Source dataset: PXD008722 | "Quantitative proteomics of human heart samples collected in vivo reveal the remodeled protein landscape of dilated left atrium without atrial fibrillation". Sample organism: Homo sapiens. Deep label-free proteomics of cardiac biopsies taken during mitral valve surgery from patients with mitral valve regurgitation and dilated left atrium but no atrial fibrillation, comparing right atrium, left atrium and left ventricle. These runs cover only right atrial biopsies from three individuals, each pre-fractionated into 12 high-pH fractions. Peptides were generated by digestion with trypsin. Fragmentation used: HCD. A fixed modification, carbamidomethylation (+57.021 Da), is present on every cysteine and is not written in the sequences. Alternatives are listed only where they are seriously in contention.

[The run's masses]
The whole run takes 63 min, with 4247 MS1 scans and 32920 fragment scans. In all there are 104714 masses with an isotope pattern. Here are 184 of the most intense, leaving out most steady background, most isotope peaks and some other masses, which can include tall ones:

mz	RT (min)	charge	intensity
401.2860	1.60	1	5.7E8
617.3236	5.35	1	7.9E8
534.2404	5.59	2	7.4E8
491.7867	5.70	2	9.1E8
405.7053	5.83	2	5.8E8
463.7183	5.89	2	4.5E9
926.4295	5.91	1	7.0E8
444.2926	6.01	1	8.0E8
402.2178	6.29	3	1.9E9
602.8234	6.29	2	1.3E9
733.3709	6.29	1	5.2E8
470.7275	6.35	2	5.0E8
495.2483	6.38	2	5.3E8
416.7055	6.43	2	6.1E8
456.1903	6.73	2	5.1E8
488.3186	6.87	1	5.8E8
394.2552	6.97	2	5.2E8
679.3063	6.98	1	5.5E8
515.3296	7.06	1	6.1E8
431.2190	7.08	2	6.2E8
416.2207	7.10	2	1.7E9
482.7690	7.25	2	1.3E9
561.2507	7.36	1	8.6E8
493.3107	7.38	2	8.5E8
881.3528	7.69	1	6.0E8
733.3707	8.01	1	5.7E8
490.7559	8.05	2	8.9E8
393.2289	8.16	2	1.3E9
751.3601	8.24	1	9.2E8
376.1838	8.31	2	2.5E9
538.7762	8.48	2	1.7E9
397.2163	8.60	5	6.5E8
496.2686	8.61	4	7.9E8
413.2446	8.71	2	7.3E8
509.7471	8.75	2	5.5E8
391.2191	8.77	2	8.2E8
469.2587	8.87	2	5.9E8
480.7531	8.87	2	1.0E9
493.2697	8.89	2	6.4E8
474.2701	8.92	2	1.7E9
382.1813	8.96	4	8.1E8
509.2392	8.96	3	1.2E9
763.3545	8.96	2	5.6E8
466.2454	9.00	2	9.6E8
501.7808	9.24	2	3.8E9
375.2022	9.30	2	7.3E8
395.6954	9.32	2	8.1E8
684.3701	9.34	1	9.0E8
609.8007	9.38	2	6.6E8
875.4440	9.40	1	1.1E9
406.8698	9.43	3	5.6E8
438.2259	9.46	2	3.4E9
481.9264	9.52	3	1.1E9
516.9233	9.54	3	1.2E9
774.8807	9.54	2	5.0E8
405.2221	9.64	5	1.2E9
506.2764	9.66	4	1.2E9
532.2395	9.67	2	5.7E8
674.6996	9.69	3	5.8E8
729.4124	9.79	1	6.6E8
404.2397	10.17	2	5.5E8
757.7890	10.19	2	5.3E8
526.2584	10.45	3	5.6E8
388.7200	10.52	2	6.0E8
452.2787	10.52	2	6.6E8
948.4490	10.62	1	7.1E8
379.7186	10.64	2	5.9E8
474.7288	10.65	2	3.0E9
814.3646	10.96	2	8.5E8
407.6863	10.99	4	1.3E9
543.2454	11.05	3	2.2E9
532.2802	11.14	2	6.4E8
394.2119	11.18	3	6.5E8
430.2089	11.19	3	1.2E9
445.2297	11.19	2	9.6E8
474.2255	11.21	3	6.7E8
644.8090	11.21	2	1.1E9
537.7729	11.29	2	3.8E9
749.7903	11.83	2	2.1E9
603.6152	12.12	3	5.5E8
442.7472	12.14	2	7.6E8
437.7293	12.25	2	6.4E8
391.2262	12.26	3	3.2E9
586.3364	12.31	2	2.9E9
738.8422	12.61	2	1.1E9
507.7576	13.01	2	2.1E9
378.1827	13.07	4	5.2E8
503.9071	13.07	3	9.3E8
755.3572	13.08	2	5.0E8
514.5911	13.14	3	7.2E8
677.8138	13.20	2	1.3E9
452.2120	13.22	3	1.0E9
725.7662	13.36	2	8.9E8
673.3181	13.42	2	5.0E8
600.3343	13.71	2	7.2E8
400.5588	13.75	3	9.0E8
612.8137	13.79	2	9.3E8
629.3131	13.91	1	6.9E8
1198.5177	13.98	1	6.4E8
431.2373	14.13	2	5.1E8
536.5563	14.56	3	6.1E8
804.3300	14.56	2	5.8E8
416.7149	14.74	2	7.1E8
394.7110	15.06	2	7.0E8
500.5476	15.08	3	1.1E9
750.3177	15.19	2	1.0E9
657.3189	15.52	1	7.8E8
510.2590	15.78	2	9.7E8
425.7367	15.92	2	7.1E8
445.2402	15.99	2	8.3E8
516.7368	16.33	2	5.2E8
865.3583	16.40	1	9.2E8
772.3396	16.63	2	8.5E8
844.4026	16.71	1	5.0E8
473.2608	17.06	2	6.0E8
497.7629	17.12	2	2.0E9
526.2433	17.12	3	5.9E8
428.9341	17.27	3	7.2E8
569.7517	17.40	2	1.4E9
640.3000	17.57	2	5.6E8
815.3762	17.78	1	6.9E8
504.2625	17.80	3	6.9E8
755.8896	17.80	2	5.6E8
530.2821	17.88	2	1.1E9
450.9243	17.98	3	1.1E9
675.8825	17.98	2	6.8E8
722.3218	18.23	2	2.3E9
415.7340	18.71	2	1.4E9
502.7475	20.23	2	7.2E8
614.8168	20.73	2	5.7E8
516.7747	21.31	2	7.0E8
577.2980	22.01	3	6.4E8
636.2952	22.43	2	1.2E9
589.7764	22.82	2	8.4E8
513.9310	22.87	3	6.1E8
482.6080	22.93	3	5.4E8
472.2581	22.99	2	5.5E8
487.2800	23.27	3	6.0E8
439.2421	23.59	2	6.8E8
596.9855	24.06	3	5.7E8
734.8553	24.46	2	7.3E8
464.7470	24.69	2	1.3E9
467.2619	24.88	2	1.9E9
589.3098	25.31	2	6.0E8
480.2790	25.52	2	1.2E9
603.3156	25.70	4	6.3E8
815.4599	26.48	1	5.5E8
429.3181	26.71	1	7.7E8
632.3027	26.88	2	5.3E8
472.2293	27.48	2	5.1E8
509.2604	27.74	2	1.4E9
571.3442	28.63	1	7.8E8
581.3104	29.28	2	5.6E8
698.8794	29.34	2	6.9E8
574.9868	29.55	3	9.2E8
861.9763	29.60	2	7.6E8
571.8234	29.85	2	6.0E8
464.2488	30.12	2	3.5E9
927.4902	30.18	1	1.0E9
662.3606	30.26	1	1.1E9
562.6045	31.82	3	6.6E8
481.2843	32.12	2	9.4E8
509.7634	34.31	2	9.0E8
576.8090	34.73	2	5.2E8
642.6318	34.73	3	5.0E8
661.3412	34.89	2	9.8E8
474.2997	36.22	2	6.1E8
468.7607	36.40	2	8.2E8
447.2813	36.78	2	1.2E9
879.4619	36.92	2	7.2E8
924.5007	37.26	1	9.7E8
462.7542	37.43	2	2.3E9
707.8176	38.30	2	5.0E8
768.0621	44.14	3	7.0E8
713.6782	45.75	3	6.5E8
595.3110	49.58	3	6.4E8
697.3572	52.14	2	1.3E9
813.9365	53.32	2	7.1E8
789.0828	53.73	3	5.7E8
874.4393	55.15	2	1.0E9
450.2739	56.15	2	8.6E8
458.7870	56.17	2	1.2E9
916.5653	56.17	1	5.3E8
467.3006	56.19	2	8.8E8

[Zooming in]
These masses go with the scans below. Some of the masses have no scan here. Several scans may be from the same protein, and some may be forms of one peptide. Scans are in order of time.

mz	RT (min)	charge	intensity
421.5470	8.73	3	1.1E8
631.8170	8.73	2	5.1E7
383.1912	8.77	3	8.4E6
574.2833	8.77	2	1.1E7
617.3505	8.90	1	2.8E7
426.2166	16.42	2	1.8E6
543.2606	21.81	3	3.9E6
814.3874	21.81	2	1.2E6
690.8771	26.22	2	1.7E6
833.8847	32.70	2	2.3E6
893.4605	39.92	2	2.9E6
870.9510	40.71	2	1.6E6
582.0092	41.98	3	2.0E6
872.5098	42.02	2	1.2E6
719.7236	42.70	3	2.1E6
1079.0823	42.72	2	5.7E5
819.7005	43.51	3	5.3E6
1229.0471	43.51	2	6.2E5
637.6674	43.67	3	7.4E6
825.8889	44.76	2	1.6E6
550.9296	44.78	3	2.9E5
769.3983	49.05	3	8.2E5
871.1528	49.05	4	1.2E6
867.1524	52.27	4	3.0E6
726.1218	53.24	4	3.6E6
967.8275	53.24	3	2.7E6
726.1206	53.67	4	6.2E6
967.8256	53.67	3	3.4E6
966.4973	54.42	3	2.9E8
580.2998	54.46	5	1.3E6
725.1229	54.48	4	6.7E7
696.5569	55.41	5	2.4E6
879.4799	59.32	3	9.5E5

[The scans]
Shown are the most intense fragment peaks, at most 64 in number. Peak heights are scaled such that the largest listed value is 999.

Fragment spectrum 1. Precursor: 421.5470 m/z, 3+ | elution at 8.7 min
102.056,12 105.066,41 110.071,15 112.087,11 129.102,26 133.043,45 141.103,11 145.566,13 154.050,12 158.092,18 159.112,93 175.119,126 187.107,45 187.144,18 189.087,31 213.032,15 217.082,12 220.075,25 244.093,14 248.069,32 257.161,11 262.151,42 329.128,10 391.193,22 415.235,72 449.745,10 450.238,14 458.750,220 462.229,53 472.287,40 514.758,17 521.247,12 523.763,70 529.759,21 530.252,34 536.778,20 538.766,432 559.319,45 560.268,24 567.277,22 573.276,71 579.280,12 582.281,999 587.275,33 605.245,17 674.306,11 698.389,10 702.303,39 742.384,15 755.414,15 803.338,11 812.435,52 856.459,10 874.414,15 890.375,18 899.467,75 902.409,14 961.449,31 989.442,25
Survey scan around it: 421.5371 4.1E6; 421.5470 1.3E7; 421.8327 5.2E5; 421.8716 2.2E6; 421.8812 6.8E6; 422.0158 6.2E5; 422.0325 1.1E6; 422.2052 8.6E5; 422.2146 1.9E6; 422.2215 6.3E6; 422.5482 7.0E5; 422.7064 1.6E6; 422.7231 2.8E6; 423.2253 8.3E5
Peptide matches:
  VSCSGGRSPTVR: almost certain, 99%
Fragment ions:
175.119  y1
472.287  y4
559.319  y5
415.235  y8(2+)
458.750  y9(2+)
538.766  y10(2+)
582.281  y11(2+)
187.107  b2
989.442  b10
158.092  y1-NH3
257.161  y2-NH3
698.389  y6-NH3
755.414  y7-NH3
812.435  y8-NH3
899.467  y9-NH3
449.745  y9-H2O(2+)
450.238  y9-NH3(2+)
529.759  y10-H2O(2+)
530.252  y10-NH3(2+)
573.276  y11-H2O(2+)
329.128  b3-H2O
159.112  a2
961.449  a10
220.075  SC-CO internal
248.069  SC internal
112.087  imm(R-NH3)
133.043  imm(C(cam))

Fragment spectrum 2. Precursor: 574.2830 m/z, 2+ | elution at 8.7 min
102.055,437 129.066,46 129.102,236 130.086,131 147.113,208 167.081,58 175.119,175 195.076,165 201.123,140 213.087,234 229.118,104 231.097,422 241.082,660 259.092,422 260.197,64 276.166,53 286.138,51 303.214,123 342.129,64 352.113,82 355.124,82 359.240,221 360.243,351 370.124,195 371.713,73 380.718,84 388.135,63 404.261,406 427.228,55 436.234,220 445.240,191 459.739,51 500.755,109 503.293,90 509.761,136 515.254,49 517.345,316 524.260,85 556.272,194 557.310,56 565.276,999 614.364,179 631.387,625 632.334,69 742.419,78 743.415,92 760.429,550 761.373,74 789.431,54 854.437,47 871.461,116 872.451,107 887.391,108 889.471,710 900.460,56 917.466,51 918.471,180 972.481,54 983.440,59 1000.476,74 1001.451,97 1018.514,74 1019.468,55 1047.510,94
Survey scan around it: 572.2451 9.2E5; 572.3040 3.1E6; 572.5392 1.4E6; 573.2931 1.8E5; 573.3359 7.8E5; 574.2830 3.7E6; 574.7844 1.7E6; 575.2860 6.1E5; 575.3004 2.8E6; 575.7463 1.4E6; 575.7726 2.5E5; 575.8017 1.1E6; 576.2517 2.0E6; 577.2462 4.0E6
Peptide matches:
  EEEENLTRK: almost certain, 99%
Fragment ions:
147.113  y1
303.214  y2
404.261  y3
517.345  y4
631.387  y5
760.429  y6
380.718  y6(2+)
889.471  y7
445.240  y7(2+)
1018.514  y8
509.761  y8(2+)
259.092  b2
388.135  b3
1001.451  b8
129.102  y1-H2O
130.086  y1-NH3
614.364  y5-NH3
742.419  y6-H2O
371.713  y6-H2O(2+)
871.461  y7-H2O
872.451  y7-NH3
436.234  y7-H2O(2+)
500.755  y8-H2O(2+)
241.082  b2-H2O
370.124  b3-H2O
983.440  b8-H2O
102.055  a1
231.097  a2
565.276  parent-H2O(2+)

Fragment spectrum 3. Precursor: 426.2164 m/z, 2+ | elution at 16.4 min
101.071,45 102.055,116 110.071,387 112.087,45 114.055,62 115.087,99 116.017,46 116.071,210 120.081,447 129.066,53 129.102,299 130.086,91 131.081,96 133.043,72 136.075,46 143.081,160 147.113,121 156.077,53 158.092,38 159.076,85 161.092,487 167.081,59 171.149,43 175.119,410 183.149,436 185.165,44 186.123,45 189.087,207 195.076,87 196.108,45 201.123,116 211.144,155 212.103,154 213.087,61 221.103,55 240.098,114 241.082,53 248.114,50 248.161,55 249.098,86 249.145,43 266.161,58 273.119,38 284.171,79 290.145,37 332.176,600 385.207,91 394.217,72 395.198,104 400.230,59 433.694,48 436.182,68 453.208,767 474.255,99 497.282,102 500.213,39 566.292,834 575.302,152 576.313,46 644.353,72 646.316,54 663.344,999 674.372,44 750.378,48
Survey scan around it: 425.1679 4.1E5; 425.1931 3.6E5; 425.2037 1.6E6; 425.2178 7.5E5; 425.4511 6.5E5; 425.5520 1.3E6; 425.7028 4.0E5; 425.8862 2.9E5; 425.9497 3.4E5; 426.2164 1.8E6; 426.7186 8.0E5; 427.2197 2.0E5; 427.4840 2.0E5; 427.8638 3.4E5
Peptide matches:
  TSPLYDR: almost certain, 99%
Fragment ions:
175.119  y1
290.145  y2
453.208  y3
566.292  y4
663.344  y5
332.176  y5(2+)
750.378  y6
189.087  b2
158.092  y1-NH3
273.119  y2-NH3
436.182  y3-NH3
646.316  y5-NH3
161.092  a2
183.149  PL-CO internal
211.144  PL internal
112.087  imm(R-NH3)
136.075  imm(Y)

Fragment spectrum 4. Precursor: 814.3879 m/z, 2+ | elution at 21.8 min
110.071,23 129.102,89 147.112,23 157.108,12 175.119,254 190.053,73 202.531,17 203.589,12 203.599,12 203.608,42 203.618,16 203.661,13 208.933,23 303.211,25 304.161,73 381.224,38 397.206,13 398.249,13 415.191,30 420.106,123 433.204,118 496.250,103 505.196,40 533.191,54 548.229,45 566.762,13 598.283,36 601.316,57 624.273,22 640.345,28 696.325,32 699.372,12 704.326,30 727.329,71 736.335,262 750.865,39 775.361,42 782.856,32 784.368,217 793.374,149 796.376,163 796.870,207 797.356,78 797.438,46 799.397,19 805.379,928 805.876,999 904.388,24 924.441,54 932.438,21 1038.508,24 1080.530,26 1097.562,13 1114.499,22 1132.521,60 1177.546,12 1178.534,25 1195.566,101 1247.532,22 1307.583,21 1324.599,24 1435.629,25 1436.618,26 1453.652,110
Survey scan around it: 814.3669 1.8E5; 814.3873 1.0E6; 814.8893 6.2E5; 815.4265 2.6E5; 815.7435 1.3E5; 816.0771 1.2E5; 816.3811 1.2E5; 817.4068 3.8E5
Peptide matches:
  (pyro)-QLRDAEVERDEER: almost certain, 99%
Fragment ions:
175.119  y1
304.161  y2
433.204  y3
548.229  y4
704.326  y5
932.438  y7
1132.521  y9
566.762  y9(2+)
1247.532  y10
624.273  y10(2+)
381.224  b3
496.250  b4
696.325  b6
924.441  b8
1080.530  b9
1195.566  b10
598.283  b10(2+)
1324.599  b11
1453.652  b12
727.329  b12(2+)
157.108  y1-H2O
415.191  y3-H2O
1114.499  y9-H2O
1177.546  b10-H2O
1178.534  b10-NH3
1307.583  b11-NH3
1435.629  b12-H2O
1436.618  b12-NH3
805.379  parent-H2O(2+)
805.876  parent-NH3(2+)

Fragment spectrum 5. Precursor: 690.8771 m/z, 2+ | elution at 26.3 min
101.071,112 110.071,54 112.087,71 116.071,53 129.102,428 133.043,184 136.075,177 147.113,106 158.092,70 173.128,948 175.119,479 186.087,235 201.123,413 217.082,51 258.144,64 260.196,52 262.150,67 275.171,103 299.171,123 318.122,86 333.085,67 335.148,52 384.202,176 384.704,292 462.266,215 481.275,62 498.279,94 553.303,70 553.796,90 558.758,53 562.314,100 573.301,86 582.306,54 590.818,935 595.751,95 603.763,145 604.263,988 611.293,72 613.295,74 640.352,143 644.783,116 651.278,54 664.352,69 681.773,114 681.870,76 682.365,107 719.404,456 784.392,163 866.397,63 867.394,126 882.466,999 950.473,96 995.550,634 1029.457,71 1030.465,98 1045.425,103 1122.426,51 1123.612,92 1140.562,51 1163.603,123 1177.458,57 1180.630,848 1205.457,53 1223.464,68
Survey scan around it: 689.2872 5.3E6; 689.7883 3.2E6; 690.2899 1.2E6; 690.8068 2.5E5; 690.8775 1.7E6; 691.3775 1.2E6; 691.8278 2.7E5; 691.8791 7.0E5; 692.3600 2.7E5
Peptide matches:
  TVGQLYKESLSR: almost certain, 99%
Fragment ions:
175.119  y1
262.150  y2
462.266  y4
719.404  y6
882.466  y7
995.550  y8
498.279  y8(2+)
1123.612  y9
562.314  y9(2+)
1180.630  y10
590.818  y10(2+)
640.352  y11(2+)
201.123  b2
258.144  b3
158.092  y1-NH3
573.301  y5-H2O
553.303  y9-H2O(2+)
553.796  y9-NH3(2+)
1163.603  y10-NH3
582.306  y10-NH3(2+)
481.275  b5-H2O
173.128  a2
681.870  parent-H2O(2+)
682.365  parent-NH3(2+)
186.087  GQ internal
217.082  ES internal
299.171  GQL internal
101.071  imm(Q)
112.087  imm(R-NH3)
136.075  imm(Y)

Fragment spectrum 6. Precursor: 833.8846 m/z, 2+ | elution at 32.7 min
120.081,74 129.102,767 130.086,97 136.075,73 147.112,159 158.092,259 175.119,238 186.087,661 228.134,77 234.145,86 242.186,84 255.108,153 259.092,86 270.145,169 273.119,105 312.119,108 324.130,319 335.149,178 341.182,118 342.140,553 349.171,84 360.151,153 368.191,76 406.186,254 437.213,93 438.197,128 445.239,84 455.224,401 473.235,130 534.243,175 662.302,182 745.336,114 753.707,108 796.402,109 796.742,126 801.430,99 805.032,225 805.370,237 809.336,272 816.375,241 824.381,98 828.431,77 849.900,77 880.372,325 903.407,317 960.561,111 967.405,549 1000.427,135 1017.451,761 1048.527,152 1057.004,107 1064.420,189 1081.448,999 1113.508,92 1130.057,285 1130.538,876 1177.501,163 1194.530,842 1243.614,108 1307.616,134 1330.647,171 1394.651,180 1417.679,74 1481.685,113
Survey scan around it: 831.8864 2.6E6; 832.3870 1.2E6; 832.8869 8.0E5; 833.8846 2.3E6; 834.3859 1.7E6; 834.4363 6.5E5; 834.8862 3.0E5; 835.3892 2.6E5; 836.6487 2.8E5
Peptide matches:
  NASSILNSAM(ox)QQACR: almost certain, 99%
Fragment ions:
175.119  y1
335.149  y2
406.186  y3
534.243  y4
662.302  y5
809.336  y6
880.372  y7
967.405  y8
1081.448  y9
1194.530  y10
1307.616  y11
1394.651  y12
1481.685  y13
186.087  b2
273.119  b3
360.151  b4
473.235  b5
745.336  y6-CH4SO
816.375  y7-CH4SO
903.407  y8-CH4SO
1017.451  y9-CH4SO
1064.420  y9-NH3
1130.538  y10-CH4SO
1177.501  y10-NH3
1243.614  y11-CH4SO
1330.647  y12-CH4SO
1417.679  y13-CH4SO
255.108  b3-H2O
342.140  b4-H2O
455.224  b5-H2O
158.092  a2
445.239  a5
228.134  LN internal

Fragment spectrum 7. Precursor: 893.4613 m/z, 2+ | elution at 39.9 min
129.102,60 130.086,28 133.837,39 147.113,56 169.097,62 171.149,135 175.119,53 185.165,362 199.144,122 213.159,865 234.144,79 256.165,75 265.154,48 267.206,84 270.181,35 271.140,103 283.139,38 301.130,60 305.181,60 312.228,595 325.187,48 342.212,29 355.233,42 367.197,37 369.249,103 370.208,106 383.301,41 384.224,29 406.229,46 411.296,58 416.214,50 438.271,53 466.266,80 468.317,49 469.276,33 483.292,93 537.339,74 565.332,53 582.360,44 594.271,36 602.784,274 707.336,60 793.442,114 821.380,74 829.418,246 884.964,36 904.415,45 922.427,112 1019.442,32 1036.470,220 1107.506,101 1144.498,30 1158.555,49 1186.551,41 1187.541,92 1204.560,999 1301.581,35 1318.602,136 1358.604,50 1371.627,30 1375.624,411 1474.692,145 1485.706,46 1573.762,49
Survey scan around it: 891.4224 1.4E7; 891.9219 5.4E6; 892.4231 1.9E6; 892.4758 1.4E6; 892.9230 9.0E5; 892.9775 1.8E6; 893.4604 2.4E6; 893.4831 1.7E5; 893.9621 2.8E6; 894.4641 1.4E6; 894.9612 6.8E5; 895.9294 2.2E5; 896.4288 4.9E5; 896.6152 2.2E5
Peptide matches:
  VIVVGNPANTNCLT(fo)ASK: more likely than not, 75%
Fragment ions:
147.113  y1
234.144  y2
305.181  y3
707.336  y6
821.380  y7
922.427  y8
1036.470  y9
1107.506  y10
1204.560  y11
602.784  y11(2+)
1318.602  y12
1375.624  y13
1474.692  y14
1573.762  y15
213.159  b2
312.228  b3
411.296  b4
468.317  b5
582.360  b6
129.102  y1-H2O
130.086  y1-NH3
416.214  y4-H2O
904.415  y8-H2O
1019.442  y9-NH3
1186.551  y11-H2O
1187.541  y11-NH3
594.271  y11-NH3(2+)
1301.581  y12-NH3
1358.604  y13-NH3
565.332  b6-NH3
185.165  a2
383.301  a4
169.097  PA internal
171.149  VV-CO internal
199.144  VV internal
256.165  VVG internal
271.140  VGN internal
283.139  NPA internal
369.249  IVVG internal
370.208  VVGN internal

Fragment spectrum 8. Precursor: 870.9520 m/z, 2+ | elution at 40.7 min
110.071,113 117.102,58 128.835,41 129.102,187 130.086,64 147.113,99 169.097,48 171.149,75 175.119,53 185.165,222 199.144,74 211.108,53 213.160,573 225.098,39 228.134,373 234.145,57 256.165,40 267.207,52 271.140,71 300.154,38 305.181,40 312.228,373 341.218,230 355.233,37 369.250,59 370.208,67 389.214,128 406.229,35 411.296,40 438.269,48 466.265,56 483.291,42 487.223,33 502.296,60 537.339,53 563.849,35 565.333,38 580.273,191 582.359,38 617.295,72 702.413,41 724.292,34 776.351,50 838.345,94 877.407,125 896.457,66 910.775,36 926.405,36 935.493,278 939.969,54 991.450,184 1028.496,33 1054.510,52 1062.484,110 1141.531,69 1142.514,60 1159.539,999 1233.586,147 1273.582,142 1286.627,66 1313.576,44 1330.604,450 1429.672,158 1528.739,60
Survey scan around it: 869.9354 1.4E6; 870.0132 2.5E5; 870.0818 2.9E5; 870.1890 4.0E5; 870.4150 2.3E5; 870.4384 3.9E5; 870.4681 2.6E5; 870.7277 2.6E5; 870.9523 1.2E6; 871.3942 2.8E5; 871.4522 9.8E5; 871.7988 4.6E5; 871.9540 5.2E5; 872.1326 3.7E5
Peptide matches:
  VIVVGNPANTN(-nh3)CLTASK: more likely than not, 65%
Fragment ions:
147.113  y1
234.145  y2
305.181  y3
406.229  y4
877.407  y8
991.450  y9
1062.484  y10
1159.539  y11
580.273  y11(2+)
1273.582  y12
1330.604  y13
1429.672  y14
1528.739  y15
213.160  b2
312.228  b3
411.296  b4
582.359  b6
129.102  y1-H2O
130.086  y1-NH3
487.223  y9-H2O(2+)
1141.531  y11-H2O
1142.514  y11-NH3
1313.576  y13-NH3
565.333  b6-NH3
185.165  a2
169.097  PA internal
171.149  VV-CO internal
199.144  VV internal
256.165  VVG internal
271.140  VGN internal
369.250  IVVG internal
370.208  VVGN internal

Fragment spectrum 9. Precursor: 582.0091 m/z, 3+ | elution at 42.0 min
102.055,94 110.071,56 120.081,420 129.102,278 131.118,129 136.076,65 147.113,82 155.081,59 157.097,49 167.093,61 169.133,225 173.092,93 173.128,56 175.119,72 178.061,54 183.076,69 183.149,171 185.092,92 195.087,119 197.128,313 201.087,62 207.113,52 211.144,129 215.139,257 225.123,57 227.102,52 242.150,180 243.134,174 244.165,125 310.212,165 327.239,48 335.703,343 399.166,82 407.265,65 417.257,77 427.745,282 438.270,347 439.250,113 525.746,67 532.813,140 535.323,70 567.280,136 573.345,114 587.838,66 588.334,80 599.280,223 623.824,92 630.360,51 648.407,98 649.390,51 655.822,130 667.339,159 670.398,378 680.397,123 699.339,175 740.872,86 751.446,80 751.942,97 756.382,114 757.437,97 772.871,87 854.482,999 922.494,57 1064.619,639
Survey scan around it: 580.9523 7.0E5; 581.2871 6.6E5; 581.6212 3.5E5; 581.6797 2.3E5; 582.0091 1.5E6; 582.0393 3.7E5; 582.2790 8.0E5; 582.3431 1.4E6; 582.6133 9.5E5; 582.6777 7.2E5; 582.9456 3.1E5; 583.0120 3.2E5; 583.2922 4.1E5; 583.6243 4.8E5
Peptide matches:
  LQPVLQ(deam)PLPSPGVGGKR: more likely than not, 80%
  LQ(deam)PVLQPLPSPGVGGKR: less likely, 15%
Fragment ions for the leading candidate:
175.119  y1
417.257  y4
573.345  y6
670.398  y7
335.703  y7(2+)
757.437  y8
854.482  y9
427.745  y9(2+)
1064.619  y11
532.813  y11(2+)
751.942  y15(2+)
242.150  b2
438.270  b4
680.397  b6
588.334  y12-H2O(2+)
225.123  b2-NH3
129.102  GV-CO internal
155.081  PG internal
157.097  GV internal
169.133  PV-CO internal
183.149  PL-CO internal
185.092  PS internal
197.128  PV internal
211.144  PL internal
215.139  LQ(deam)-CO internal
227.102  Q(deam)P internal
243.134  LQ(deam) internal
310.212  PVL internal
649.390  PVLQ(deam)PL internal

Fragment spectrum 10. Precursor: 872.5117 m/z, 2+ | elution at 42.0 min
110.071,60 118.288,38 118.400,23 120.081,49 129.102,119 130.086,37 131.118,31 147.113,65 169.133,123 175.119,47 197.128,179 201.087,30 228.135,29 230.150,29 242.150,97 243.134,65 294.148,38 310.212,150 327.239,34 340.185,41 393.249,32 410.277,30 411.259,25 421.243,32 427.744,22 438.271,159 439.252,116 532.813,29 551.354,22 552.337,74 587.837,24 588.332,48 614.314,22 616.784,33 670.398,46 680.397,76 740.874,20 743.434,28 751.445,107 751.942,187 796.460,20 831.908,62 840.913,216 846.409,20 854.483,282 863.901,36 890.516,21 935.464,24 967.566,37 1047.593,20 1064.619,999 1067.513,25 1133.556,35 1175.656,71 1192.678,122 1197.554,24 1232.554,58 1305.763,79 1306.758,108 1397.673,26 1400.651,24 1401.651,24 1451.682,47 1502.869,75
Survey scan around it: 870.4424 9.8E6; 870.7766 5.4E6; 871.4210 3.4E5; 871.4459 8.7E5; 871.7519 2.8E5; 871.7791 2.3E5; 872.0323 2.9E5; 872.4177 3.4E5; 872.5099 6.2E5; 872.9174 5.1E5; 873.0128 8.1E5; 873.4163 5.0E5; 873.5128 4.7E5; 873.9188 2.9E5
Peptide matches:
  LQ(deam)PVLQPLPSPGVGGKR: more likely than not, 70%
Fragment ions:
175.119  y1
670.398  y7
854.483  y9
427.744  y9(2+)
967.566  y10
1064.619  y11
532.813  y11(2+)
1192.678  y12
1305.763  y13
751.445  y15(2+)
243.134  b2
340.185  b3
439.252  b4
552.337  b5
680.397  b6
1047.593  y11-NH3
1175.656  y12-NH3
587.837  y12-H2O(2+)
588.332  y12-NH3(2+)
421.243  b4-H2O
411.259  a4
169.133  PV-CO internal
197.128  PV internal
242.150  LQ internal
310.212  PVL internal
438.271  PVLQ internal
751.942  y15(2+) isotope
1306.758  y13 isotope

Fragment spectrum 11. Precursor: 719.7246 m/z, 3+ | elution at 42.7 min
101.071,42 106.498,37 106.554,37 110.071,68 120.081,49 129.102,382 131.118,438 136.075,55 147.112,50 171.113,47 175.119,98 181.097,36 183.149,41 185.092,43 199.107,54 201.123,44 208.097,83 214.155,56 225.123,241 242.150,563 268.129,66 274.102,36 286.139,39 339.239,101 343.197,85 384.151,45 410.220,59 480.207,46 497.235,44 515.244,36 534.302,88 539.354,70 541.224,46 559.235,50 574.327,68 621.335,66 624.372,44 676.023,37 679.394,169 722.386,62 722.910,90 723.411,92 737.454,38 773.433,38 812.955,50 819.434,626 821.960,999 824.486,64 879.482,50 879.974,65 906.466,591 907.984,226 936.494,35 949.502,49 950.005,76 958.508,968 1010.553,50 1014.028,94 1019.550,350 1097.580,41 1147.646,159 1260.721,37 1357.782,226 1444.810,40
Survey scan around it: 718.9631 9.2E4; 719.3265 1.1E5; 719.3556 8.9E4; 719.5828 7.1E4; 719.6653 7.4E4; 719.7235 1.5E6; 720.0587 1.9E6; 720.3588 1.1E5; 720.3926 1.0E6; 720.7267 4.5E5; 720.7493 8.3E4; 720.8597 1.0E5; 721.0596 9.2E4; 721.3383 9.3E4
Peptide matches:
  LQTGDPTSPIKLSPTSPVYR: almost certain, 99%
Fragment ions:
175.119  y1
534.302  y4
621.335  y5
722.386  y6
819.434  y7
410.220  y7(2+)
906.466  y8
1019.550  y9
1147.646  y10
574.327  y10(2+)
1260.721  y11
1357.782  y12
679.394  y12(2+)
1444.810  y13
722.910  y13(2+)
773.433  y14(2+)
821.960  y15(2+)
907.984  y17(2+)
958.508  y18(2+)
242.150  b2
343.197  b3
515.244  b5
812.955  y15-H2O(2+)
949.502  y18-H2O(2+)
1014.028  y19-NH3(2+)
225.123  b2-NH3
497.235  b5-H2O
214.155  a2
171.113  PT-CO internal
181.097  PT-H2O internal
185.092  SP internal
199.107  PT internal
201.123  LS internal
268.129  PTS-H2O internal
274.102  TGD internal
286.139  PTS internal
339.239  PIK internal
539.354  PIKLS internal
624.372  PTSPIK internal
101.071  imm(Q)
136.075  imm(Y)
723.411  y13(2+) isotope
950.005  y18-H2O(2+) isotope

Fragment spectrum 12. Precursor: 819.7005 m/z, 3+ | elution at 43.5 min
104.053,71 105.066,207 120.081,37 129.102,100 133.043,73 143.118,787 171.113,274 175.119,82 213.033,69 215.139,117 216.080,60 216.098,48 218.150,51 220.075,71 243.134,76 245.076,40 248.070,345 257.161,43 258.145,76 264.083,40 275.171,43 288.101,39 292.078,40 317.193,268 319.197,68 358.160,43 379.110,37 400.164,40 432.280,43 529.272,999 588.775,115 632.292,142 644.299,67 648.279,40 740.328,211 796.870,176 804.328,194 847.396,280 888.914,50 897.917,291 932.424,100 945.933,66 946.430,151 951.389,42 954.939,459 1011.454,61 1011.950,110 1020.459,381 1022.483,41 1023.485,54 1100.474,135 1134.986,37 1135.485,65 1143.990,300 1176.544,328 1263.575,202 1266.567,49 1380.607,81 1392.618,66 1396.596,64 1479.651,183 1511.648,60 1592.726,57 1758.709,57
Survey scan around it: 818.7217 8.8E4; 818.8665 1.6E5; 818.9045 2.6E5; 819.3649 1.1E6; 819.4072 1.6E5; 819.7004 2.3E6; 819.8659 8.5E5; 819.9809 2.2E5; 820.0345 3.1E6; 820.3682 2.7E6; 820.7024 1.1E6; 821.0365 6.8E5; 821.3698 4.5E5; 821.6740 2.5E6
Peptide matches:
  GISCMNTTLSESPFKCDPDAAR: almost certain, 99%
Fragment ions:
175.119  y1
317.193  y3
529.272  y5
644.299  y6
804.328  y7
932.424  y8
1176.544  y10
588.775  y10(2+)
1263.575  y11
632.292  y11(2+)
1392.618  y12
1479.651  y13
740.328  y13(2+)
1592.726  y14
796.870  y14(2+)
847.396  y15(2+)
897.917  y16(2+)
954.939  y17(2+)
1020.459  y18(2+)
1100.474  y19(2+)
1143.990  y20(2+)
171.113  b2
258.145  b3
888.914  y16-H2O(2+)
945.933  y17-H2O(2+)
946.430  y17-NH3(2+)
1011.454  y18-H2O(2+)
1011.950  y18-NH3(2+)
1134.986  y20-H2O(2+)
1135.485  y20-NH3(2+)
400.164  b4-H2O
143.118  a2
215.139  TL internal
216.098  NT internal
220.075  SC-CO internal
248.070  SC internal
264.083  CM-CO internal
292.078  CM internal
379.110  SCM internal
648.279  PFKCD internal
104.053  imm(M)
120.081  imm(F)
133.043  imm(C(cam))
Likely interfering peptide: LEDEEEM(ox)NAELTAK (2+), giving y2 218.150, b2 243.134, y3 319.197, b3 358.160, y4 432.280, y9 1022.483

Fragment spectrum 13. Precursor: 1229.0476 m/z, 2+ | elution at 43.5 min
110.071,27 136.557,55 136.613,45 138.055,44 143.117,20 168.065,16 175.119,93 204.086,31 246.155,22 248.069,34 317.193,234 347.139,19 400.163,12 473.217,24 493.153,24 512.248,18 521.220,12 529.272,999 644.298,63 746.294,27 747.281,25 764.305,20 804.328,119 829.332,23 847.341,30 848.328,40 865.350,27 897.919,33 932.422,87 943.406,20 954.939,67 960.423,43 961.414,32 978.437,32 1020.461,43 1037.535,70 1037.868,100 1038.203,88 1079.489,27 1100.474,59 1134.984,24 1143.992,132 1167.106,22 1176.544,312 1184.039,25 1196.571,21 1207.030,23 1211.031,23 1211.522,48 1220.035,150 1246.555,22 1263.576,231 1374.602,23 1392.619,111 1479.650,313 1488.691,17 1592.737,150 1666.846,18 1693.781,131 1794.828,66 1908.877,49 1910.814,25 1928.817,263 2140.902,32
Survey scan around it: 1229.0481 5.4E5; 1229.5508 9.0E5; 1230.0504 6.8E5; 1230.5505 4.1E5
The same neutral mass as scan 12, in a different charge state and at about the same time. Recurring here: that scan's y12, y13, y14, y16(2+), y17(2+), y18(2+), y19(2+) and y20(2+).
Peptide matches:
  GISCMNTTLSESPFKCDPDAAR: almost certain, 99%
Fragment ions:
175.119  y1
246.155  y2
317.193  y3
529.272  y5
644.298  y6
804.328  y7
932.422  y8
1079.489  y9
1176.544  y10
1263.576  y11
1392.619  y12
1479.650  y13
1592.737  y14
1693.781  y15
1794.828  y16
897.919  y16(2+)
1908.877  y17
954.939  y17(2+)
1020.461  y18(2+)
1100.474  y19(2+)
1143.992  y20(2+)
764.305  b7
865.350  b8
978.437  b9
1928.817  b17
2140.902  b19
512.248  y5-NH3
1246.555  y11-NH3
1374.602  y12-H2O
1134.984  y20-H2O(2+)
400.163  b4-H2O
746.294  b7-H2O
747.281  b7-NH3
847.341  b8-H2O
848.328  b8-NH3
960.423  b9-H2O
961.414  b9-NH3
1910.814  b17-H2O
143.117  a2
1220.035  parent-H2O(2+)
248.069  SC internal
347.139  MNT internal
493.153  SCMN internal

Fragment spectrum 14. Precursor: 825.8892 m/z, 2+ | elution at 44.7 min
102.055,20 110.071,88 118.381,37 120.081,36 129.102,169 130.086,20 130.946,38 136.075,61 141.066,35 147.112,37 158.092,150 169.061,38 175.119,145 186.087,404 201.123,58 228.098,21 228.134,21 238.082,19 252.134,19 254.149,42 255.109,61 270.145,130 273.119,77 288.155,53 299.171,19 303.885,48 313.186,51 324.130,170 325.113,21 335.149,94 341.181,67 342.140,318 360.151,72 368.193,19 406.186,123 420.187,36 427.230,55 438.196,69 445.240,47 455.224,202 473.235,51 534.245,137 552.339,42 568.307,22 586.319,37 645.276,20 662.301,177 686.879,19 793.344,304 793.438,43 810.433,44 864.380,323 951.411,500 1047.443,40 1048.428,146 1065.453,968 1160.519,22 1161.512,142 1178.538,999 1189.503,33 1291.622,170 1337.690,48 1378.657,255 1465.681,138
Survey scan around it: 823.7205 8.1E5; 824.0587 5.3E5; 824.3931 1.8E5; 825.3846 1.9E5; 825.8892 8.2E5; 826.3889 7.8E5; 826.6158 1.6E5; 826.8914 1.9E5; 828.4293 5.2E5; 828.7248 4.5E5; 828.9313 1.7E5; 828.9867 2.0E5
Compared with scan 6, the neutral mass is about 15.99 Da lighter. Shared peaks include scan 6's b3, b4, b5, y1, y2, y3, y4 and y5. Moved by the same mass: scan 6's y6 to 793.344, y7 to 864.380, y8 to 951.411, y9 to 1065.453, y10 to 1178.538.
Peptide matches:
  NASSILNSAMQQACR: almost certain, 99%
Fragment ions:
175.119  y1
335.149  y2
406.186  y3
534.245  y4
662.301  y5
793.344  y6
864.380  y7
951.411  y8
1065.453  y9
1178.538  y10
1291.622  y11
1378.657  y12
1465.681  y13
186.087  b2
273.119  b3
360.151  b4
473.235  b5
586.319  b6
645.276  y5-NH3
1047.443  y9-H2O
1048.428  y9-NH3
1160.519  y10-H2O
1161.512  y10-NH3
169.061  b2-NH3
255.109  b3-H2O
342.140  b4-H2O
455.224  b5-H2O
568.307  b6-H2O
158.092  a2
445.240  a5
201.123  SI internal
228.134  LN internal
270.145  SSI-H2O internal
288.155  SSI internal

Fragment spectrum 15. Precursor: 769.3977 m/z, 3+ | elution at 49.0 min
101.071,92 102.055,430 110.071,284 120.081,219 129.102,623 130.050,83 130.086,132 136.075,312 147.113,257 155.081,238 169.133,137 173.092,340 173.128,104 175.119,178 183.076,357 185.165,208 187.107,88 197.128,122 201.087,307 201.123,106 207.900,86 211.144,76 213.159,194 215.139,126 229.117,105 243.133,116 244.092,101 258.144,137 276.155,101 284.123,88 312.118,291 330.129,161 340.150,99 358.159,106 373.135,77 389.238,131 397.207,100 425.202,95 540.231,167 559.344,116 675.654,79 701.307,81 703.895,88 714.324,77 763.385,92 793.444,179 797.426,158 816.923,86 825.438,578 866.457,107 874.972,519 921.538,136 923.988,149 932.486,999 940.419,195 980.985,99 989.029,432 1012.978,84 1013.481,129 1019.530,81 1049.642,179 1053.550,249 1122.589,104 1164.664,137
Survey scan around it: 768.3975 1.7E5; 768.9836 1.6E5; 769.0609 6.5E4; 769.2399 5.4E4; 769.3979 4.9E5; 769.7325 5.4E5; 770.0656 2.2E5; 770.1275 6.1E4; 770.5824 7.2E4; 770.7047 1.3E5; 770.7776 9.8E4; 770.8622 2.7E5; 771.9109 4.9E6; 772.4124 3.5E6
Peptide matches:
  EAELDVNEELDKKYAGLLEK: almost certain, 99%
Fragment ions:
147.113  y1
276.155  y2
389.238  y3
559.344  y5
793.444  y7
921.538  y8
1049.642  y9
1164.664  y10
703.895  y12(2+)
825.438  y14(2+)
874.972  y15(2+)
932.486  y16(2+)
989.029  y17(2+)
1053.550  y18(2+)
201.087  b2
330.129  b3
129.102  y1-H2O
130.086  y1-NH3
258.144  y2-H2O
816.923  y14-NH3(2+)
866.457  y15-NH3(2+)
183.076  b2-H2O
312.118  b3-H2O
425.202  b4-H2O
540.231  b5-H2O
102.055  a1
173.092  a2
763.385  parent-H2O(3+)
201.123  LD-CO internal
215.139  EL-CO internal
229.117  LD internal
243.133  EL internal
244.092  NE internal
340.150  ELD-H2O internal
358.159  ELD internal
373.135  NEE internal
136.075  imm(Y)

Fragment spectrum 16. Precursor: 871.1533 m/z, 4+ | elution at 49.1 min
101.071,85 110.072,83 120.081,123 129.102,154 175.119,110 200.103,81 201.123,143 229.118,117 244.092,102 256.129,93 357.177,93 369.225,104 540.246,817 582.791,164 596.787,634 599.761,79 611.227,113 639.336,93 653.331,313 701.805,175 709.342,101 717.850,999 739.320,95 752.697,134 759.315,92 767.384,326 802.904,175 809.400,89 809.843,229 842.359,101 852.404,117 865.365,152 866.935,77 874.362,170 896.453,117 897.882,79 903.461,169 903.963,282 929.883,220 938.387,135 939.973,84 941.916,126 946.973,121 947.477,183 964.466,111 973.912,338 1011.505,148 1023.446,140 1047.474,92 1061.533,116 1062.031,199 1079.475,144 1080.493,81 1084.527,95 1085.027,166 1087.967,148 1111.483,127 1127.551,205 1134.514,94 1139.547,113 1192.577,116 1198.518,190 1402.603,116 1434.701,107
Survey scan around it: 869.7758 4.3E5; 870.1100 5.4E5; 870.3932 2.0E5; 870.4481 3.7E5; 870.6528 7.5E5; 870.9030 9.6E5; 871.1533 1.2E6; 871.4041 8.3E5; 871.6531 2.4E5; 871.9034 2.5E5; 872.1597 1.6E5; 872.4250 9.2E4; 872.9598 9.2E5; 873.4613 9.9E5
Peptide matches:
  NENVDRHVDLLEVAQETDGFSGSDLKEM(ox)CR via the M+2 peak: almost certain, 99%
Fragment ions:
175.119  y1
611.227  y4
739.320  y5
852.404  y6
1111.483  y9
1198.518  y10
599.761  y10(2+)
1402.603  y12
701.805  y12(2+)
759.315  y13(2+)
809.843  y14(2+)
874.362  y15(2+)
938.387  y16(2+)
973.912  y17(2+)
1023.446  y18(2+)
1087.967  y19(2+)
244.092  b2
964.466  b8
1079.475  b9
540.246  b9(2+)
1192.577  b10
596.787  b10(2+)
653.331  b11(2+)
1434.701  b12
717.850  b12(2+)
767.384  b13(2+)
802.904  b14(2+)
866.935  b15(2+)
1134.514  y10-CH4SO
865.365  y15-H2O(2+)
929.883  y16-NH3(2+)
941.916  y17-CH4SO(2+)
709.342  b12-NH3(2+)
200.103  AQ internal
201.123  DL-CO internal
229.118  DL internal
101.071  imm(Q)
110.072  imm(H)
120.081  imm(F)

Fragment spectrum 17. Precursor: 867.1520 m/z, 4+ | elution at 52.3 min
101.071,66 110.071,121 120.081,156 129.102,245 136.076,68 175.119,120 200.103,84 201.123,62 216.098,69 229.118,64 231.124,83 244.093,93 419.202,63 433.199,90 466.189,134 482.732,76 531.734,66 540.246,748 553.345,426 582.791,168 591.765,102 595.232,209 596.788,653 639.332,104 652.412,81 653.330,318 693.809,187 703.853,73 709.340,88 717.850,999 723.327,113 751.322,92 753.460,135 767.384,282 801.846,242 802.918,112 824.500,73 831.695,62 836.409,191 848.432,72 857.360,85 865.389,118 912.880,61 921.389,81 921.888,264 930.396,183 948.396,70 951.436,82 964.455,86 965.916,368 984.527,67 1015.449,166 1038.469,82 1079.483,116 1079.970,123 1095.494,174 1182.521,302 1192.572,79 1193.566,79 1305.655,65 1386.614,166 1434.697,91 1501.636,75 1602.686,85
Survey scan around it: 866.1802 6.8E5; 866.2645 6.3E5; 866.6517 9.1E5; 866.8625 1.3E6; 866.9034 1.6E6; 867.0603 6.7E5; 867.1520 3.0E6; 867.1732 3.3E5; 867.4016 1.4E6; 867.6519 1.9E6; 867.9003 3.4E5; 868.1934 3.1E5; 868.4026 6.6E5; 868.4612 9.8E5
Peptide matches:
  NENVDRHVDLLEVAQETDGFSGSDLKEMCR via the M+2 peak: almost certain, 99%
Fragment ions:
175.119  y1
466.189  y3
595.232  y4
723.327  y5
836.409  y6
951.436  y7
1038.469  y8
1095.494  y9
1182.521  y10
591.765  y10(2+)
1386.614  y12
693.809  y12(2+)
1501.636  y13
751.322  y13(2+)
1602.686  y14
801.846  y14(2+)
930.396  y16(2+)
965.916  y17(2+)
1015.449  y18(2+)
1079.970  y19(2+)
244.093  b2
865.389  b7
433.199  b7(2+)
964.455  b8
482.732  b8(2+)
1079.483  b9
540.246  b9(2+)
1192.572  b10
596.788  b10(2+)
1305.655  b11
653.330  b11(2+)
1434.697  b12
717.850  b12(2+)
767.384  b13(2+)
857.360  y15-H2O(2+)
921.389  y16-H2O(2+)
921.888  y16-NH3(2+)
531.734  b9-NH3(2+)
709.340  b12-NH3(2+)
216.098  a2
200.103  AQ internal
201.123  DL-CO internal
229.118  DL internal
101.071  imm(Q)
110.071  imm(H)
120.081  imm(F)
1193.566  b10 isotope

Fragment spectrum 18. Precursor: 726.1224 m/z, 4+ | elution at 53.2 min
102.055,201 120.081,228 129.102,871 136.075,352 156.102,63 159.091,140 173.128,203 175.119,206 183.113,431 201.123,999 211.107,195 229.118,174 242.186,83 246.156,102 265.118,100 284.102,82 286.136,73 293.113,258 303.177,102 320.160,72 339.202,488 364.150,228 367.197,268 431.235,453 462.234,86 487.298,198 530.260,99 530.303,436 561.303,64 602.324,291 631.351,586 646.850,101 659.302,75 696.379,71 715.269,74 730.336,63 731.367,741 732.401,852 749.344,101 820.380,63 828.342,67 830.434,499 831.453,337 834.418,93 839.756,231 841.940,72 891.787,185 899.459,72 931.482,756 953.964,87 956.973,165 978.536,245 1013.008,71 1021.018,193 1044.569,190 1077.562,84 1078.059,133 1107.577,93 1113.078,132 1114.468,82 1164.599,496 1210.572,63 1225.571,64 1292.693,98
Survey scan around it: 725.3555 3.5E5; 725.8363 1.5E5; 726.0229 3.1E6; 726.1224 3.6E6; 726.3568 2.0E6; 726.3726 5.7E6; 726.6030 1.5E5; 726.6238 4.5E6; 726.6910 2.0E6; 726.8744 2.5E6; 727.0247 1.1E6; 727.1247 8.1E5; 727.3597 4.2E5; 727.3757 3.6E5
Peptide matches:
  EVGVYEALKDDSW(kyn)LKGEFVTTVQQR: highly likely, 85%
Fragment ions:
175.119  y1
303.177  y2
431.235  y3
530.303  y4
631.351  y5
732.401  y6
978.536  y8
1107.577  y9
1164.599  y10
1292.693  y11
646.850  y11(2+)
841.940  y14(2+)
899.459  y15(2+)
956.973  y16(2+)
1021.018  y17(2+)
1077.562  y18(2+)
1113.078  y19(2+)
839.756  y21(3+)
891.787  y23(3+)
229.118  b2
286.136  b3
211.107  b2-H2O
367.197  b4-H2O
530.260  b5-H2O
659.302  b6-H2O
730.336  b7-H2O
102.055  a1
201.123  a2
242.186  LK internal
265.118  YE-CO internal
293.113  YE internal
320.160  GVY internal
364.150  YEA internal
462.234  KGEF internal
120.081  imm(F)
136.075  imm(Y)
159.091  imm(W)
1078.059  y18(2+) isotope

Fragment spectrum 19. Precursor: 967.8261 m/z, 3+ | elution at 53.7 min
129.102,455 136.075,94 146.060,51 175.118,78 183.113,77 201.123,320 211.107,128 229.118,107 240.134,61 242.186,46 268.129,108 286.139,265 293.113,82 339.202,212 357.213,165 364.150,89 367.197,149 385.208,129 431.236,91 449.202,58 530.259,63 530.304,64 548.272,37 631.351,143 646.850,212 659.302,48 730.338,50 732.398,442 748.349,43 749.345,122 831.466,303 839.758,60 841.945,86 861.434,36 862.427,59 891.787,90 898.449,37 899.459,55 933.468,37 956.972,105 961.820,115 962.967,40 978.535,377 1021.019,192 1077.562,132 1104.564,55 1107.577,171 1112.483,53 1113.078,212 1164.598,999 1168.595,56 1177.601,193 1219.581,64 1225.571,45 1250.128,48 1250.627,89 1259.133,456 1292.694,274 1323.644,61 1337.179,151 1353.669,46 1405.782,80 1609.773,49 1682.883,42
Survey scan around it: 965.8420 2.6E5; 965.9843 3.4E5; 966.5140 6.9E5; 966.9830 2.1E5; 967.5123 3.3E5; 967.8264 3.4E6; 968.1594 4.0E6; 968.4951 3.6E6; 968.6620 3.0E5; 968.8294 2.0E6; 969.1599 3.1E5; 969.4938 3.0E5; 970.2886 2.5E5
The same neutral mass as scan 18, in a different charge state and at about the same time. Recurring here: that scan's y11(2+), y14(2+), y15(2+), y16(2+), y17(2+), y18(2+), y19(2+) and y23(3+).
Peptide matches:
  EVGVYEALKDDSW(kyn)LKGEFVTTVQQR: highly likely, 90%
Fragment ions:
175.118  y1
431.236  y3
530.304  y4
631.351  y5
732.398  y6
831.466  y7
978.535  y8
1107.577  y9
1164.598  y10
1292.694  y11
646.850  y11(2+)
1405.782  y12
1682.883  y14
841.945  y14(2+)
899.459  y15(2+)
956.972  y16(2+)
1021.019  y17(2+)
1077.562  y18(2+)
1113.078  y19(2+)
1177.601  y20(2+)
1259.133  y21(2+)
1337.179  y23(2+)
891.787  y23(3+)
229.118  b2
286.139  b3
385.208  b4
548.272  b5
748.349  b7
861.434  b8
1104.564  b10
1219.581  b11
1609.773  b14
1168.595  y20-H2O(2+)
1250.128  y21-H2O(2+)
1250.627  y21-NH3(2+)
211.107  b2-H2O
268.129  b3-H2O
367.197  b4-H2O
530.259  b5-H2O
659.302  b6-H2O
730.338  b7-H2O
201.123  a2
357.213  a4
961.820  parent-H2O(3+)
242.186  LK internal
293.113  YE internal
364.150  YEA internal
449.202  GVYE internal
136.075  imm(Y)

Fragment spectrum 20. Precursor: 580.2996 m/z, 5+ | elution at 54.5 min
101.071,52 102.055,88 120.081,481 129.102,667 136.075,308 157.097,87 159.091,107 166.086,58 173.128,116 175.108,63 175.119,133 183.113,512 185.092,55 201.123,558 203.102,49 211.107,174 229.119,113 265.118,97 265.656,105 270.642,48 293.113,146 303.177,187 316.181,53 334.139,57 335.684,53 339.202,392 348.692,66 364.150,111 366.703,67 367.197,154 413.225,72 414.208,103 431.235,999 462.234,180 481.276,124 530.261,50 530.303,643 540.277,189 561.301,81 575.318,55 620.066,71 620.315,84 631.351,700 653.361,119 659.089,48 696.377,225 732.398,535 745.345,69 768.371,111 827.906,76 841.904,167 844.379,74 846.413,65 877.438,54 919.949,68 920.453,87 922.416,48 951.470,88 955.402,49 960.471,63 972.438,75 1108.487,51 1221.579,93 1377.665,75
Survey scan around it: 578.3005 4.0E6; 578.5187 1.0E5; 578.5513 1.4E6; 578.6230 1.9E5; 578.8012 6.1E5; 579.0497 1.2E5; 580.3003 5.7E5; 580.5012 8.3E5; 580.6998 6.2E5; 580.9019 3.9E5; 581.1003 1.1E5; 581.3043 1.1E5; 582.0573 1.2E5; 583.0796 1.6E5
Relative to scan 19, this peptide measures about 3.99 Da lighter. The peaks in common include that scan's b2, y1, y3, y4, y5 and y6.
Peptide matches:
  EVGVYEALKDDSWLKGEFVTTVQQR: highly likely, 90%
Fragment ions:
175.119  y1
303.177  y2
431.235  y3
530.303  y4
265.656  y4(2+)
631.351  y5
316.181  y5(2+)
732.398  y6
366.703  y6(2+)
229.119  b2
960.471  b17(2+)
413.225  y3-H2O
414.208  y3-NH3
211.107  b2-H2O
367.197  b4-H2O
530.261  b5-H2O
951.470  b17-H2O(2+)
102.055  a1
201.123  a2
129.102  VG-CO internal
157.097  VG internal
175.108  TT-CO internal
185.092  TT-H2O internal
203.102  TT internal
265.118  YE-CO internal
293.113  YE internal
334.139  GEF internal
364.150  YEA internal
462.234  KGEF internal
101.071  imm(Q)
120.081  imm(F)
136.075  imm(Y)
159.091  imm(W)

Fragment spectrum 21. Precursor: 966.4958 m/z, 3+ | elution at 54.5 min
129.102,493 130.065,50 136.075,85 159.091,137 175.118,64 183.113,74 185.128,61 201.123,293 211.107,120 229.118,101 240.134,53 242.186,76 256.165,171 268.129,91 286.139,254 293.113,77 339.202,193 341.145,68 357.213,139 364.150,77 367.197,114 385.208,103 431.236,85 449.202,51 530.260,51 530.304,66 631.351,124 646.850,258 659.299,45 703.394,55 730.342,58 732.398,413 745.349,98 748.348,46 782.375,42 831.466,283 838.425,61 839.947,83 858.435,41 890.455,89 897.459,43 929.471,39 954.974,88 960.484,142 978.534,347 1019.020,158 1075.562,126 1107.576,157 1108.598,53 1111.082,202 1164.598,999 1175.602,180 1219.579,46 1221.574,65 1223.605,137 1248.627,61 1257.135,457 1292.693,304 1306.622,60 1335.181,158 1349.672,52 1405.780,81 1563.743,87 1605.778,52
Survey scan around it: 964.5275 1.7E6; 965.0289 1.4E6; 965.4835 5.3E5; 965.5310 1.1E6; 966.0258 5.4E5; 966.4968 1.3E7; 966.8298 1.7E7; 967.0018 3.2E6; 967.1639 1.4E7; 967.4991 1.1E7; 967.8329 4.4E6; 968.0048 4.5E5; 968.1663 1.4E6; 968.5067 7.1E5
The same neutral mass as scan 20, in a different charge state and at about the same time. The peaks in common include that scan's b2, y1, y3, y4, y5 and y6.
Peptide matches:
  EVGVYEALKDDSWLKGEFVTTVQQR: almost certain, 99%
Fragment ions:
175.118  y1
431.236  y3
530.304  y4
631.351  y5
732.398  y6
831.466  y7
978.534  y8
1107.576  y9
1164.598  y10
1292.693  y11
646.850  y11(2+)
1405.780  y12
703.394  y12(2+)
839.947  y14(2+)
897.459  y15(2+)
954.974  y16(2+)
1019.020  y17(2+)
1075.562  y18(2+)
1111.082  y19(2+)
1175.602  y20(2+)
1257.135  y21(2+)
1335.181  y23(2+)
890.455  y23(3+)
229.118  b2
286.139  b3
385.208  b4
748.348  b7
1219.579  b11
1306.622  b12
1605.778  b14
1248.627  y21-NH3(2+)
211.107  b2-H2O
268.129  b3-H2O
367.197  b4-H2O
530.260  b5-H2O
659.299  b6-H2O
730.342  b7-H2O
858.435  b15-H2O(2+)
201.123  a2
357.213  a4
185.128  AL internal
242.186  LK internal
256.165  VGV internal
293.113  YE internal
364.150  YEA internal
449.202  GVYE internal
136.075  imm(Y)
159.091  imm(W)

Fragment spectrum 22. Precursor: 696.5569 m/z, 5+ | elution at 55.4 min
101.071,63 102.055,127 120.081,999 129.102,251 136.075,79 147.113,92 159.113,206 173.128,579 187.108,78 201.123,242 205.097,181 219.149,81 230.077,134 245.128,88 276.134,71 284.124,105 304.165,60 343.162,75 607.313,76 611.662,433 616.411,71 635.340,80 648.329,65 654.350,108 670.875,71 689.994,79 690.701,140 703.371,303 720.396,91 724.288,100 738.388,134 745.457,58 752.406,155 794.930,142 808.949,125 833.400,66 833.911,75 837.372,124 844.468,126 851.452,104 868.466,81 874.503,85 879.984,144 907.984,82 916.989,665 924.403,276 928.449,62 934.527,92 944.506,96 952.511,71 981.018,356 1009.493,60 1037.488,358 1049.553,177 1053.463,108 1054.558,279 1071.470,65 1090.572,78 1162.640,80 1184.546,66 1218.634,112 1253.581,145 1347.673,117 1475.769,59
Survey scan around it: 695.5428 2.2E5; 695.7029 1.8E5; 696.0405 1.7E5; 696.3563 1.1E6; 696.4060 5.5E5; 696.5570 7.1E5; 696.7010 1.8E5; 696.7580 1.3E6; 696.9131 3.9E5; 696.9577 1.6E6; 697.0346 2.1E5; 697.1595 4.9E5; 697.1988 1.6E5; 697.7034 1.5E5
Peptide matches:
  TVIGDHGDELFSVFGAPFLKEGASEEEIRLSK via the M+1 peak: almost certain, 99%
Fragment ions:
147.113  y1
616.411  y5
745.457  y6
874.503  y7
1090.572  y9
1218.634  y11
1347.673  y12
1475.769  y13
738.388  y13(2+)
794.930  y14(2+)
868.466  y15(2+)
916.989  y16(2+)
611.662  y16(3+)
952.511  y17(2+)
635.340  y17(3+)
981.018  y18(2+)
654.350  y18(3+)
1054.558  y19(2+)
703.371  y19(3+)
201.123  b2
924.403  b9
1037.488  b10
1184.546  b11
129.102  y1-H2O
907.984  y16-H2O(2+)
1253.581  b12-H2O
173.128  a2
1009.493  a10
159.113  SV-CO internal
187.108  SV internal
205.097  FG internal
245.128  PF internal
276.134  FGA internal
304.165  VFG internal
102.055  imm(E)
120.081  imm(F)

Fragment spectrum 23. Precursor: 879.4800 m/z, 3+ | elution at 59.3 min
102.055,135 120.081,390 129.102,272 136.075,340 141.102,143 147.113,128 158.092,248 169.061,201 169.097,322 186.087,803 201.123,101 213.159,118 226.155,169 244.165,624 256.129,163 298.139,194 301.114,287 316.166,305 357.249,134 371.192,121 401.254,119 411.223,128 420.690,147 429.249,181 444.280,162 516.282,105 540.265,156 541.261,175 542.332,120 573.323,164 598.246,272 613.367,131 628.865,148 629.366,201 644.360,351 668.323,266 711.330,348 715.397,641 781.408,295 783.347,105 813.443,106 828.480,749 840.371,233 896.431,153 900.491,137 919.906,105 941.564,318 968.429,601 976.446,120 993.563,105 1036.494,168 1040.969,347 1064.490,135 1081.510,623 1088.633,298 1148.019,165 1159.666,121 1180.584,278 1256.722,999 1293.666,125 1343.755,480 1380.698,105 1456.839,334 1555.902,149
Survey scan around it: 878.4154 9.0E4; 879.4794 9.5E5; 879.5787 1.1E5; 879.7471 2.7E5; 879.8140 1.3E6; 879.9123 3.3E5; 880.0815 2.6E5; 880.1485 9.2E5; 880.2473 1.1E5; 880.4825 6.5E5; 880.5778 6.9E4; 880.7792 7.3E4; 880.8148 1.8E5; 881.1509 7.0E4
Peptide matches:
  NADPAELEQIVLSPAFILAAESLPK: almost certain, 99%
Fragment ions:
147.113  y1
244.165  y2
357.249  y3
444.280  y4
573.323  y5
644.360  y6
715.397  y7
828.480  y8
941.564  y9
1088.633  y10
1159.666  y11
1256.722  y12
628.865  y12(2+)
1343.755  y13
1456.839  y14
1555.902  y15
186.087  b2
301.114  b3
598.246  b6
711.330  b7
840.371  b8
968.429  b9
1081.510  b10
1180.584  b11
1293.666  b12
1380.698  b13
129.102  y1-H2O
226.155  y2-H2O
169.061  b2-NH3
1064.490  b10-NH3
158.092  a2
141.102  PA-CO internal
169.097  PA internal
201.123  LS internal
213.159  IV internal
256.129  SPA internal
298.139  PAE internal
316.166  PAF internal
371.192  LEQ internal
411.223  PAEL internal
429.249  PAFI internal
540.265  PAELE internal
542.332  PAFIL internal
613.367  PAFILA internal
668.323  PAELEQ internal
102.055  imm(E)
120.081  imm(F)
629.366  y12(2+) isotope

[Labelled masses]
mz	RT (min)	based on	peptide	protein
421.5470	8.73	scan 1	VSCSGGRSPTVR	COL6A3
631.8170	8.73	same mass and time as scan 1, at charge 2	VSCSGGRSPTVR	COL6A3
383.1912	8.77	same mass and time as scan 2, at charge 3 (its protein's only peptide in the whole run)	EEEENLTRK	CMC4 (rests on one peptide)
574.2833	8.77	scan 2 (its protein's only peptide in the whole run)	EEEENLTRK	CMC4 (rests on one peptide)
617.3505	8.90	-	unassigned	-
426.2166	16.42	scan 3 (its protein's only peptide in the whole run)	TSPLYDR	PDPR (rests on one peptide)
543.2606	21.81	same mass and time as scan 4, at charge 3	(pyro)-QLRDAEVERDEER	MYH14
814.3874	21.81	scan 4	(pyro)-QLRDAEVERDEER	MYH14
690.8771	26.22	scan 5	TVGQLYKESLSR	MYH14
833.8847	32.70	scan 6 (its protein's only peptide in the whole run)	NASSILNSAM(ox)QQACR	SPHKAP (rests on one peptide)
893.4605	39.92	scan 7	VIVVGNPANTNCLT(fo)ASK (uncertain)	MDH1, if the peptide is right
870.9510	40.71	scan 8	VIVVGNPANTN(-nh3)CLTASK (uncertain)	MDH1, if the peptide is right
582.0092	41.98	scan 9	LQPVLQ(deam)PLPSPGVGGKR (site uncertain)	COL6A3
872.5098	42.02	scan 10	LQ(deam)PVLQPLPSPGVGGKR (uncertain)	COL6A3, if the peptide is right
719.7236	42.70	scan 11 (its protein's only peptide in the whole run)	LQTGDPTSPIKLSPTSPVYR	MTUS2 (rests on one peptide)
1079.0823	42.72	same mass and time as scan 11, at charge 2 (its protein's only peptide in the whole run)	LQTGDPTSPIKLSPTSPVYR	MTUS2 (rests on one peptide)
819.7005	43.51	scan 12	GISCMNTTLSESPFKCDPDAAR	PPA1
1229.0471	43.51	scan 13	GISCMNTTLSESPFKCDPDAAR	PPA1
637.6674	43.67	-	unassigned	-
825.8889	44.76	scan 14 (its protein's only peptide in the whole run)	NASSILNSAMQQACR	SPHKAP (rests on one peptide)
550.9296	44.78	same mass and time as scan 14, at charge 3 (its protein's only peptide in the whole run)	NASSILNSAMQQACR	SPHKAP (rests on one peptide)
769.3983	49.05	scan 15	EAELDVNEELDKKYAGLLEK	PAFAH1B1
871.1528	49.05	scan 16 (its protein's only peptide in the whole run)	NENVDRHVDLLEVAQETDGFSGSDLKEM(ox)CR via the M+2 peak	ATAD1 (rests on one peptide)
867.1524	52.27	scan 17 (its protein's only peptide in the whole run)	NENVDRHVDLLEVAQETDGFSGSDLKEMCR via the M+2 peak	ATAD1 (rests on one peptide)
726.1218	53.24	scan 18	EVGVYEALKDDSW(kyn)LKGEFVTTVQQR	MDH1
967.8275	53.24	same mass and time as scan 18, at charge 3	EVGVYEALKDDSW(kyn)LKGEFVTTVQQR	MDH1
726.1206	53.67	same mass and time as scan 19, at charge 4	EVGVYEALKDDSW(kyn)LKGEFVTTVQQR	MDH1
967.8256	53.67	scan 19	EVGVYEALKDDSW(kyn)LKGEFVTTVQQR	MDH1
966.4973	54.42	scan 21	EVGVYEALKDDSWLKGEFVTTVQQR	MDH1
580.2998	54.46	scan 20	EVGVYEALKDDSWLKGEFVTTVQQR	MDH1
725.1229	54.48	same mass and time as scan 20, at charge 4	EVGVYEALKDDSWLKGEFVTTVQQR	MDH1
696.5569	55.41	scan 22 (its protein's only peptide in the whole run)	TVIGDHGDELFSVFGAPFLKEGASEEEIRLSK via the M+1 peak	CES1 (rests on one peptide)
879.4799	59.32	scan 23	NADPAELEQIVLSPAFILAAESLPK	COL6A3

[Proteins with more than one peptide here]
- Scans 1, 9 and 23: 3 peptides of Collagen alpha-3(VI) chain (COL6A3, P12111). These scans cover residues 977-1001, 1216-1232 and 1875-1886 of its 3177 residues. Scan 10 may belong here too.
- Scans 4 and 5: 2 peptides of Myosin-14 (MYH14, Q7Z406). These scans cover residues 669-680 and 1614-1626 of its 1995 residues.